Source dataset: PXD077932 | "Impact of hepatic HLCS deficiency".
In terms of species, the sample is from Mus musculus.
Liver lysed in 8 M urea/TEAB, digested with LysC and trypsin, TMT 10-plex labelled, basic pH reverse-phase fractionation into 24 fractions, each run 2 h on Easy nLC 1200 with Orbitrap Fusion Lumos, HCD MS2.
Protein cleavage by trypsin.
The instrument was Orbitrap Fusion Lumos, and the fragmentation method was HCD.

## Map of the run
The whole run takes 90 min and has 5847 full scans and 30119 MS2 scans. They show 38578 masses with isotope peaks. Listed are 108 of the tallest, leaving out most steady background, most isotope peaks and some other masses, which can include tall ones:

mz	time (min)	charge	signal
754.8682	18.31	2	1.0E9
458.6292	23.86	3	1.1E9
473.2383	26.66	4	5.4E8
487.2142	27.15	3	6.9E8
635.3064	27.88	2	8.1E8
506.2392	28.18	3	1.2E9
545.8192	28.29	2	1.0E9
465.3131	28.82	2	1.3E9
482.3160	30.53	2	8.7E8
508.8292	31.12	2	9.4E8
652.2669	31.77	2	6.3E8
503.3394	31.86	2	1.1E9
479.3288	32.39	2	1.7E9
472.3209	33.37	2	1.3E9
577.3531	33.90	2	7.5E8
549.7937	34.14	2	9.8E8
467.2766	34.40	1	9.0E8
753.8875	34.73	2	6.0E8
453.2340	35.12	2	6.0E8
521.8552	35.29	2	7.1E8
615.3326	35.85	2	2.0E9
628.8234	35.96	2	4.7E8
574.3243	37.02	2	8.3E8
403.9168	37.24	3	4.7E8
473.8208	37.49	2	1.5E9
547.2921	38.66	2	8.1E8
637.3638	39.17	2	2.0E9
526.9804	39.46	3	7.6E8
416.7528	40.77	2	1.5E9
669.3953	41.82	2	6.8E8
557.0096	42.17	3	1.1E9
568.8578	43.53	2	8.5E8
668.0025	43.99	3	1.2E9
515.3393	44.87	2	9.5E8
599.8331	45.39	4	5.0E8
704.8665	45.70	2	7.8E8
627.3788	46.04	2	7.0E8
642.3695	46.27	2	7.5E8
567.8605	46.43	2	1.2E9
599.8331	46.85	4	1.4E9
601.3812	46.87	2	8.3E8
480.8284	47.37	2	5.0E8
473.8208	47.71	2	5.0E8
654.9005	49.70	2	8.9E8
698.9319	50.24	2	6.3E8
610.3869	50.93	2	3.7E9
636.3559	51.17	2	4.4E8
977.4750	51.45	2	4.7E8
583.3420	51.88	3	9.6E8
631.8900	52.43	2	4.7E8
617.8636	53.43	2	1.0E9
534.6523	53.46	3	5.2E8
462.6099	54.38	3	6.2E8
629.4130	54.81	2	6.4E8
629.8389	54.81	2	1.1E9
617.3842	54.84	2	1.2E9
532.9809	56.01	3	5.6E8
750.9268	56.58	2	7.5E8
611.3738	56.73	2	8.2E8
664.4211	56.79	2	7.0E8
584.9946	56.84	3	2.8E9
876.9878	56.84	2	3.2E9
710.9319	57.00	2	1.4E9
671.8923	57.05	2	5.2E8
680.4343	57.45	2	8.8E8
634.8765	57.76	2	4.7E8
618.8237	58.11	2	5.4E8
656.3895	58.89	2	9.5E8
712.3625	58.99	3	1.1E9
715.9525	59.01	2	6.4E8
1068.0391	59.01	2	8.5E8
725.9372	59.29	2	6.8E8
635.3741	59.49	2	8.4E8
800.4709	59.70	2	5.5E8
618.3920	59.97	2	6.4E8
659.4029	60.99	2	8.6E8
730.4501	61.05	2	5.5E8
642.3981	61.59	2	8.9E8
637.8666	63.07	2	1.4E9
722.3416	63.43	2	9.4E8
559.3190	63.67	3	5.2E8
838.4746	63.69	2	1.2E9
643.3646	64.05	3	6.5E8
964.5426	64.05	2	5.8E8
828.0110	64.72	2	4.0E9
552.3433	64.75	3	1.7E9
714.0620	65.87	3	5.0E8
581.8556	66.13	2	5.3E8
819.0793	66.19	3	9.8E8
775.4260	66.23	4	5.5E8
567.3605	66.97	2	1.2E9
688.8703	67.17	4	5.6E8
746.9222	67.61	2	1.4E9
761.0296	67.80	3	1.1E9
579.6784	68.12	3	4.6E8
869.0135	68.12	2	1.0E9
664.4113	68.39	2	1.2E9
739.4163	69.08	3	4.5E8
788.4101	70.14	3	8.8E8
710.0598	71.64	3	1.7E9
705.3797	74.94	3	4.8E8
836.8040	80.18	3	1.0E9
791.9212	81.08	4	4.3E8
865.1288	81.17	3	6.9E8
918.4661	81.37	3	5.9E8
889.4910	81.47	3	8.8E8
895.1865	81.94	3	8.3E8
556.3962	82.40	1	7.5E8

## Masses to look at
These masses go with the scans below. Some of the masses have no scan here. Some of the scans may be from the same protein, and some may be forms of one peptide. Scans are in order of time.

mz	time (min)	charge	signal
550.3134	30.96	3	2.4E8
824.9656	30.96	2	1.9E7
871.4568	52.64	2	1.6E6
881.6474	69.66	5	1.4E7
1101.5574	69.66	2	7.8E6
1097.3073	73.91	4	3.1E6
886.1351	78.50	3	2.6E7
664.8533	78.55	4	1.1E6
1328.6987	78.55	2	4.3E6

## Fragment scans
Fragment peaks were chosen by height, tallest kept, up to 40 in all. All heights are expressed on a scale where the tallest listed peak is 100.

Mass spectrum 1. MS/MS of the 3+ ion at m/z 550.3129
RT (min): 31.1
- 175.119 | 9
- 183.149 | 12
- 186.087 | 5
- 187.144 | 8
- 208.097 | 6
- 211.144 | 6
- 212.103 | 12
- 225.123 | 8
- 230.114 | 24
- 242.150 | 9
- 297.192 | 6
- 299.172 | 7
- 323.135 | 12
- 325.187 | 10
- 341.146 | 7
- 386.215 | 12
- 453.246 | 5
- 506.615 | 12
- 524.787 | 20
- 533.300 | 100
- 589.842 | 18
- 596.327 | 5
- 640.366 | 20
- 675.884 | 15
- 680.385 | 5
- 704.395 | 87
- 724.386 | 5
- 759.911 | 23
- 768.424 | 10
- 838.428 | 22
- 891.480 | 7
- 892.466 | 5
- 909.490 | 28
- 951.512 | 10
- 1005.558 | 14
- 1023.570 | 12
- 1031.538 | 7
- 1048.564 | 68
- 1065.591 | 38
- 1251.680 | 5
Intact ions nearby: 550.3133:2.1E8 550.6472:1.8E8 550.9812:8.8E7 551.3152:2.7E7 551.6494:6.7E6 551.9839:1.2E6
Ranking: {"IQGATIPINQARPNR": "99%"}
From: Cytosolic 10-formyltetrahydrofolate dehydrogenase (Aldh1l1, Q8R0Y6)
Annotated peaks: 175.119 [y1], 386.215 [y3], 1065.591 [y9], 533.300 [y9^2], 589.842 [y10^2], 640.366 [y11^2], 675.884 [y12^2], 704.395 [y13^2], 768.424 [y14^2], 242.150 [b2], 299.172 [b3], 596.327 [y5-17], 724.386 [y6-17], 838.428 [y7-17], 951.512 [y8-17], 1048.564 [y9-17], 524.787 [y9-17^2], 759.911 [y14-17^2], 225.123 [b2-17], 453.246 [b5-18], 183.149 [IP-28 internal], 186.087 [QG internal], 211.144 [IP internal], 212.103 [PN internal], 230.114 [GAT internal], 325.187 [PIN internal], 680.385 [PINQAR internal]

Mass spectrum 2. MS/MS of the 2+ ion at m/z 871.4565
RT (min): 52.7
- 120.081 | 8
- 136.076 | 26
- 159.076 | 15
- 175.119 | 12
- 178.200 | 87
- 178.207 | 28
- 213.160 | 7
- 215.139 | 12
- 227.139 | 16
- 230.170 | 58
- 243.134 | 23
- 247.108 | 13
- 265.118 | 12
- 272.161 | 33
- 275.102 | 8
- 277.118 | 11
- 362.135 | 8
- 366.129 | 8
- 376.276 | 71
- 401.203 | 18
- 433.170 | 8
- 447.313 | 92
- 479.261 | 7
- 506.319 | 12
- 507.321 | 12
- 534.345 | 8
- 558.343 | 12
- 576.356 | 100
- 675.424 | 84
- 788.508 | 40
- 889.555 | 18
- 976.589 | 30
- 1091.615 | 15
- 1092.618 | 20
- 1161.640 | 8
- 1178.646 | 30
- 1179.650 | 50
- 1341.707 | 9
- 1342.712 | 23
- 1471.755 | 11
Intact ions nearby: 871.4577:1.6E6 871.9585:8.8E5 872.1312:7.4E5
Ranking: {"SAIEYSDSTLVEAK(tmt)": "99%"}
From: Probable cysteine--tRNA ligase, mitochondrial (Cars2, Q8BYM8)
Annotated peaks: 376.276 [y1], 447.313 [y2], 576.356 [y3], 675.424 [y4], 788.508 [y5], 889.555 [y6], 976.589 [y7], 1091.615 [y8], 1178.646 [y9], 1341.707 [y10], 159.076 [b2], 272.161 [b3], 401.203 [b4], 558.343 [y3-18], 213.160 [LV internal], 215.139 [TL internal], 243.134 [IE internal], 366.129 [YSD internal], 136.076 [Imm-Y], 230.170 [intact tag], 1092.618 [y8 13C]

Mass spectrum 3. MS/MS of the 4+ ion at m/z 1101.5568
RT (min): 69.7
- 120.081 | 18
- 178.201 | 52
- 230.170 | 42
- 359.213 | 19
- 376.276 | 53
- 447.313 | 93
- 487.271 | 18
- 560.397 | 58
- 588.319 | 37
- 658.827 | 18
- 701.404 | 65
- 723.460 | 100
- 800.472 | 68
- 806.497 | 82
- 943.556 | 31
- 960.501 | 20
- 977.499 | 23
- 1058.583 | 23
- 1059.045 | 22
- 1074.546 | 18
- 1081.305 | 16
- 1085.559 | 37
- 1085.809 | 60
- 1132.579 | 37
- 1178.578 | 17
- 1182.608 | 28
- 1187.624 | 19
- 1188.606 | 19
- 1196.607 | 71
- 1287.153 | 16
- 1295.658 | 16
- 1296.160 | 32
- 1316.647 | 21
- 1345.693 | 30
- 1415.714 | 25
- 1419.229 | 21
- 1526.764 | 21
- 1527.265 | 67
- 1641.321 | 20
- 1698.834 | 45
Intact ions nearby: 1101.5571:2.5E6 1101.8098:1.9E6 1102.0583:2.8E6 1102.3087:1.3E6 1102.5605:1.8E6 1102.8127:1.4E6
Ranking: {"(tmt)-EGATLVC(cam)GGNQVPRPGFFFQPTVFTDVEDHM(ox)YIAK(tmt) via the M+1 peak": "95%"}
From: Cytosolic 10-formyltetrahydrofolate dehydrogenase (Aldh1l1, Q8R0Y6)
Annotated peaks: 376.276 [y1], 447.313 [y2], 560.397 [y3], 723.460 [y4], 359.213 [b1], 487.271 [b3], 588.319 [b4], 701.404 [b5], 800.472 [b6], 960.501 [b7], 1074.546 [b9], 1316.647 [b11], 1415.714 [b12], 1059.045 [b18^2], 1132.579 [b19^2], 1196.607 [b20^2], 1295.658 [b22^2], 1526.764 [b26^2], 806.497 [y5-64], 943.556 [y6-64], 1058.583 [y7-64], 1187.624 [y8-64], 1287.153 [b22-17^2], 120.081 [Imm-F], 230.170 [intact tag], 1296.160 [b22^2 13C], 1527.265 [b26^2 13C]

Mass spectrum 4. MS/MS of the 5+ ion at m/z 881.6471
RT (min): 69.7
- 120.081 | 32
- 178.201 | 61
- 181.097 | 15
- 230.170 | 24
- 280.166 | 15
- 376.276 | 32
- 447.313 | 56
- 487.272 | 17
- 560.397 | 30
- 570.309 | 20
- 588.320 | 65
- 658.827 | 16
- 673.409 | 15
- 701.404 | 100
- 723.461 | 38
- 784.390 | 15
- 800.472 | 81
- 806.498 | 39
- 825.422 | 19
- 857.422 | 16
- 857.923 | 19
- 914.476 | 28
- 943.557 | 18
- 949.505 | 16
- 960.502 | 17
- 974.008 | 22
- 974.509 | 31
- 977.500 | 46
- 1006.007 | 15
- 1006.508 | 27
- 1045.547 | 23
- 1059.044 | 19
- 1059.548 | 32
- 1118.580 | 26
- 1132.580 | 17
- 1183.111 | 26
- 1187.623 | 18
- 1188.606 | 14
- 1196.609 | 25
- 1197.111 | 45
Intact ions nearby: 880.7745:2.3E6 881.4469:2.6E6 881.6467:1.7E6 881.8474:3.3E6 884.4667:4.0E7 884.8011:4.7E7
Ranking: {"(tmt)-EGATLVC(cam)GGNQVPRPGFFFQPTVFTDVEDHM(ox)YIAK(tmt) via the M+2 peak": "85%"}
From: Cytosolic 10-formyltetrahydrofolate dehydrogenase (Aldh1l1, Q8R0Y6)
Annotated peaks: 376.276 [y1], 447.313 [y2], 560.397 [y3], 723.461 [y4], 857.422 [y12^2], 1006.007 [y15^2], 487.272 [b3], 588.320 [b4], 701.404 [b5], 800.472 [b6], 960.502 [b7], 1059.044 [b18^2], 1132.580 [b19^2], 1196.609 [b20^2], 806.498 [y5-64], 943.557 [y6-64], 1187.623 [y8-64], 825.422 [y12-64^2], 974.008 [y15-64^2], 570.309 [b4-18], 673.409 [a5], 120.081 [Imm-F], 230.170 [intact tag], 857.923 [y12^2 13C], 974.509 [y15-64^2 13C], 1006.508 [y15^2 13C], 1059.548 [b18^2 13C], 1197.111 [b20^2 13C]

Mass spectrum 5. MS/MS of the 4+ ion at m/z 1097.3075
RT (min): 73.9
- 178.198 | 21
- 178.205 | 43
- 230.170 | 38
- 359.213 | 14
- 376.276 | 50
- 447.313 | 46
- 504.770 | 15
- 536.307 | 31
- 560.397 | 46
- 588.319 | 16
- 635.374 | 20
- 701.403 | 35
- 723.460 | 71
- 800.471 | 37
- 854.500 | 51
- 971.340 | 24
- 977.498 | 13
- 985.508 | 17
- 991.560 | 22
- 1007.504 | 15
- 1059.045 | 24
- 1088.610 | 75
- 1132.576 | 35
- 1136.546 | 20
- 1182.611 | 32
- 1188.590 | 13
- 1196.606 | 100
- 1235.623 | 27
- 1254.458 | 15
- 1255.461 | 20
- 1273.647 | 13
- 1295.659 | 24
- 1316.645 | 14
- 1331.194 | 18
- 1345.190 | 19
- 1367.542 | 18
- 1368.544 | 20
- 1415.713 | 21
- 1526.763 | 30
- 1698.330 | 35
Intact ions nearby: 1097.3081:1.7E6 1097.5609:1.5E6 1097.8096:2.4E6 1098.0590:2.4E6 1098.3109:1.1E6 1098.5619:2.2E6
Ranking: {"(tmt)-EGATLVC(cam)GGNQVPRPGFFFQPTVFTDVEDHMYIAK(tmt)": "99%"}
From: Cytosolic 10-formyltetrahydrofolate dehydrogenase (Aldh1l1, Q8R0Y6)
Annotated peaks: 376.276 [y1], 447.313 [y2], 560.397 [y3], 723.460 [y4], 854.500 [y5], 991.560 [y6], 1235.623 [y8], 359.213 [b1], 588.319 [b4], 701.403 [b5], 800.471 [b6], 1188.590 [b10], 1316.645 [b11], 1415.713 [b12], 985.508 [b17^2], 1059.045 [b18^2], 1132.576 [b19^2], 1196.606 [b20^2], 1295.659 [b22^2], 1345.190 [b23^2], 1526.763 [b26^2], 1698.330 [b29^2], 230.170 [intact tag]

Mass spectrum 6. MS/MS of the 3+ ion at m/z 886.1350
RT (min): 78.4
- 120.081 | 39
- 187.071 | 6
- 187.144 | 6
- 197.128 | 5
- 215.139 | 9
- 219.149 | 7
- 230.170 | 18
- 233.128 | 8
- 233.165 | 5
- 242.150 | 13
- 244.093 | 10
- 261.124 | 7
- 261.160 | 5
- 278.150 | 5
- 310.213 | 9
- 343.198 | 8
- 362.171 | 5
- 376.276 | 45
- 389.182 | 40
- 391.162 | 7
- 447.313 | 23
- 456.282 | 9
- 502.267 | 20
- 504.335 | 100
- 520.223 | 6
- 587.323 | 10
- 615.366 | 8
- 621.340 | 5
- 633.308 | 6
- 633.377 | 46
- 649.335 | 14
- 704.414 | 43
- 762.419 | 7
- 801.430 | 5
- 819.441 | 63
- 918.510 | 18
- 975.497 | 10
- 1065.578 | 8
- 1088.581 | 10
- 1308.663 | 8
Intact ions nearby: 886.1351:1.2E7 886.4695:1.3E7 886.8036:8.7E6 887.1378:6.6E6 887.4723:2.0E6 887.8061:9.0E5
Ranking: {"LTLQMPYQLFIGGEFVDAEGAK(tmt)": "99%"}
From: Cytosolic 10-formyltetrahydrofolate dehydrogenase (Aldh1l1, Q8R0Y6)
Annotated peaks: 376.276 [y1], 447.313 [y2], 504.335 [y3], 633.377 [y4], 704.414 [y5], 819.441 [y6], 918.510 [y7], 1065.578 [y8], 1308.663 [y11], 215.139 [b2], 456.282 [b4], 587.323 [b5], 975.497 [b8], 1088.581 [b9], 615.366 [y4-18], 801.430 [y6-18], 197.128 [b2-18], 310.213 [b3-18], 187.144 [a2], 187.071 [GE internal], 233.128 [PY-28 internal], 233.165 [LF-28 internal], 242.150 [LQ internal], 244.093 [GGE internal], 261.124 [PY internal], 261.160 [LF internal], 343.198 [TLQ internal], 362.171 [FVD internal], 389.182 [PYQ internal], 391.162 [GGEF internal], 502.267 [PYQL internal], 520.223 [QMPY internal], 649.335 [PYQLF internal], 762.419 [PYQLFI internal], 120.081 [Imm-F], 230.170 [intact tag]

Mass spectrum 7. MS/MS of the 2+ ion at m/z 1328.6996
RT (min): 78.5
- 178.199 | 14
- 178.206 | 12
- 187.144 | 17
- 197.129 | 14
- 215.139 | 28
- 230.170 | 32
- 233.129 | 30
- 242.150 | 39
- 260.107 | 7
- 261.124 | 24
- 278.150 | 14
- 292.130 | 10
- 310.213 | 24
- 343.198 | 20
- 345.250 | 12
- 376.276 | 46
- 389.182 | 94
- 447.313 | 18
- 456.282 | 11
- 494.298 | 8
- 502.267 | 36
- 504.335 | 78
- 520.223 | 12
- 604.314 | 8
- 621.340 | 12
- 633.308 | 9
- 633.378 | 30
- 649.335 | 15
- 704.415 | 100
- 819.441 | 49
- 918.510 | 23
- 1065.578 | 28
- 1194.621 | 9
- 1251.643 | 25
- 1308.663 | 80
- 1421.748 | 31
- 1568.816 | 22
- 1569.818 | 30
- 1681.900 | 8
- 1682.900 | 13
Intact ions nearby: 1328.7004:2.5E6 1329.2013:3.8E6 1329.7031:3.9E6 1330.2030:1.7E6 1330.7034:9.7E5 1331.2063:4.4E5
The same neutral mass as scan 6, in a different charge state and at about the same time. Shared peaks include scan 6's y2, y3, y4, y5, y6, y7, y8 and y11.
Ranking: {"LTLQMPYQLFIGGEFVDAEGAK(tmt)": "99%"}
From: Cytosolic 10-formyltetrahydrofolate dehydrogenase (Aldh1l1, Q8R0Y6)
Annotated peaks: 376.276 [y1], 447.313 [y2], 504.335 [y3], 633.378 [y4], 704.415 [y5], 819.441 [y6], 918.510 [y7], 1065.578 [y8], 1194.621 [y9], 1251.643 [y10], 1308.663 [y11], 1421.748 [y12], 1568.816 [y13], 1681.900 [y14], 215.139 [b2], 456.282 [b4], 197.129 [b2-18], 310.213 [b3-18], 187.144 [a2], 233.129 [PY-28 internal], 242.150 [LQ internal], 260.107 [QM internal], 261.124 [PY internal], 292.130 [YQ internal], 343.198 [TLQ internal], 389.182 [PYQ internal], 502.267 [PYQL internal], 520.223 [QMPY internal], 649.335 [PYQLF internal], 230.170 [intact tag], 1569.818 [y13 13C], 1682.900 [y14 13C]

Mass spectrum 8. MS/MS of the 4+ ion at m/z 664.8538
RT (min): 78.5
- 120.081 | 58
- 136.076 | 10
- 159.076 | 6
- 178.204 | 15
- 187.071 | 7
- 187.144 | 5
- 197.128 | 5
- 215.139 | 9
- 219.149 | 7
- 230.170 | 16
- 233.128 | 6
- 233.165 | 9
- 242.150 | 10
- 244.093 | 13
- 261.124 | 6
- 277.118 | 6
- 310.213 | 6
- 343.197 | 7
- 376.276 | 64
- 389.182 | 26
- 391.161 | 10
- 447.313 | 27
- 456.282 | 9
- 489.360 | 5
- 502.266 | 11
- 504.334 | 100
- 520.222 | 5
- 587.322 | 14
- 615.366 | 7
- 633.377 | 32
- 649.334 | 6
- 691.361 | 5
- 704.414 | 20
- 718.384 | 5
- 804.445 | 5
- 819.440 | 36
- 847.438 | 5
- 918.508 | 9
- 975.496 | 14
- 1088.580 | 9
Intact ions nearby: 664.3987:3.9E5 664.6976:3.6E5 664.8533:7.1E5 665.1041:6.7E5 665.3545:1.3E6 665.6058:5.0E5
The same neutral mass as scan 7, at another charge and at about the same time. Shared peaks include that scan's b4, y1, y2, y3, y4, y5, y6 and y7.
Ranking: {"LTLQMPYQLFIGGEFVDAEGAK(tmt)": "99%"}
From: Cytosolic 10-formyltetrahydrofolate dehydrogenase (Aldh1l1, Q8R0Y6)
Annotated peaks: 376.276 [y1], 447.313 [y2], 504.334 [y3], 633.377 [y4], 704.414 [y5], 819.440 [y6], 918.508 [y7], 215.139 [b2], 456.282 [b4], 587.322 [b5], 847.438 [b7], 975.496 [b8], 1088.580 [b9], 615.366 [y4-18], 197.128 [b2-18], 310.213 [b3-18], 187.144 [a2], 159.076 [GE-28 internal], 187.071 [GE internal], 233.128 [PY-28 internal], 242.150 [LQ internal], 244.093 [GGE internal], 261.124 [PY internal], 277.118 [EF internal], 343.197 [TLQ internal], 389.182 [PYQ internal], 391.161 [GGEF internal], 502.266 [PYQL internal], 520.222 [QMPY internal], 649.334 [PYQLF internal], 120.081 [Imm-F], 136.076 [Imm-Y], 230.170 [intact tag]

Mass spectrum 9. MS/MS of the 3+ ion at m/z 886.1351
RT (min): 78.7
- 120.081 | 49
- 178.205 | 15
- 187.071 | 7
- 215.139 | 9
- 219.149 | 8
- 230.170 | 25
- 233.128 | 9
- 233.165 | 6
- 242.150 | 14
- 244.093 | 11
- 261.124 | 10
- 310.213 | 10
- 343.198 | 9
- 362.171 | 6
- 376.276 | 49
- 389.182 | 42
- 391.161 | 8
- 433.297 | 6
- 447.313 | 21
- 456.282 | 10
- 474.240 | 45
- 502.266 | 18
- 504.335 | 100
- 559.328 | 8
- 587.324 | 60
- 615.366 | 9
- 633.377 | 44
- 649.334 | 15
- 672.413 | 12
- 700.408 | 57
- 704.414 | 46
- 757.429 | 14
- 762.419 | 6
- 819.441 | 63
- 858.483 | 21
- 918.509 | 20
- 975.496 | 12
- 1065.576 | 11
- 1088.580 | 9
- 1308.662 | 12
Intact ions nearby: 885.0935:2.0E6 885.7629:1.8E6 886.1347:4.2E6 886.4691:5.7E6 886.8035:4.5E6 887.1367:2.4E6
Same precursor as scan 6 and at about the same time. The peaks in common include scan 6's y2, y3, y4, y5, y6, y7, y8 and y11.
Ranking: {"LTLQMPYQLFIGGEFVDAEGAK(tmt)": "99%"}
From: Cytosolic 10-formyltetrahydrofolate dehydrogenase (Aldh1l1, Q8R0Y6)
Annotated peaks: 376.276 [y1], 447.313 [y2], 504.335 [y3], 633.377 [y4], 704.414 [y5], 819.441 [y6], 918.509 [y7], 1065.576 [y8], 1308.662 [y11], 215.139 [b2], 456.282 [b4], 587.324 [b5], 975.496 [b8], 1088.580 [b9], 615.366 [y4-18], 310.213 [b3-18], 559.328 [a5], 187.071 [GE internal], 233.128 [PY-28 internal], 242.150 [LQ internal], 244.093 [GGE internal], 261.124 [PY internal], 343.198 [TLQ internal], 362.171 [FVD internal], 389.182 [PYQ internal], 391.161 [GGEF internal], 474.240 [TLQM internal], 502.266 [PYQL internal], 649.334 [PYQLF internal], 762.419 [PYQLFI internal], 120.081 [Imm-F], 230.170 [intact tag]

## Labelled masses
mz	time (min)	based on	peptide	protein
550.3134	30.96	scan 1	IQGATIPINQARPNR	Aldh1l1
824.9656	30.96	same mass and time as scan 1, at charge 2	IQGATIPINQARPNR	Aldh1l1
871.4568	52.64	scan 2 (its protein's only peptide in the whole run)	SAIEYSDSTLVEAK(tmt)	Cars2 (rests on one peptide)
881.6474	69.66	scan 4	(tmt)-EGATLVC(cam)GGNQVPRPGFFFQPTVFTDVEDHM(ox)YIAK(tmt) via the M+2 peak	Aldh1l1
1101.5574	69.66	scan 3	(tmt)-EGATLVC(cam)GGNQVPRPGFFFQPTVFTDVEDHM(ox)YIAK(tmt) via the M+1 peak	Aldh1l1
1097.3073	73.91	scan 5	(tmt)-EGATLVC(cam)GGNQVPRPGFFFQPTVFTDVEDHMYIAK(tmt)	Aldh1l1
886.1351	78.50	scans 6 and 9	LTLQMPYQLFIGGEFVDAEGAK(tmt)	Aldh1l1
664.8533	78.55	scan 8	LTLQMPYQLFIGGEFVDAEGAK(tmt)	Aldh1l1
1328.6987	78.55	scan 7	LTLQMPYQLFIGGEFVDAEGAK(tmt)	Aldh1l1

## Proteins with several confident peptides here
- Scans 1, 3, 4, 5, 6, 7, 8 and 9: 3 peptides of Cytosolic 10-formyltetrahydrofolate dehydrogenase (Aldh1l1, Q8R0Y6). These scans cover residues 416-437, 540-554 and 768-802 of its 902 residues.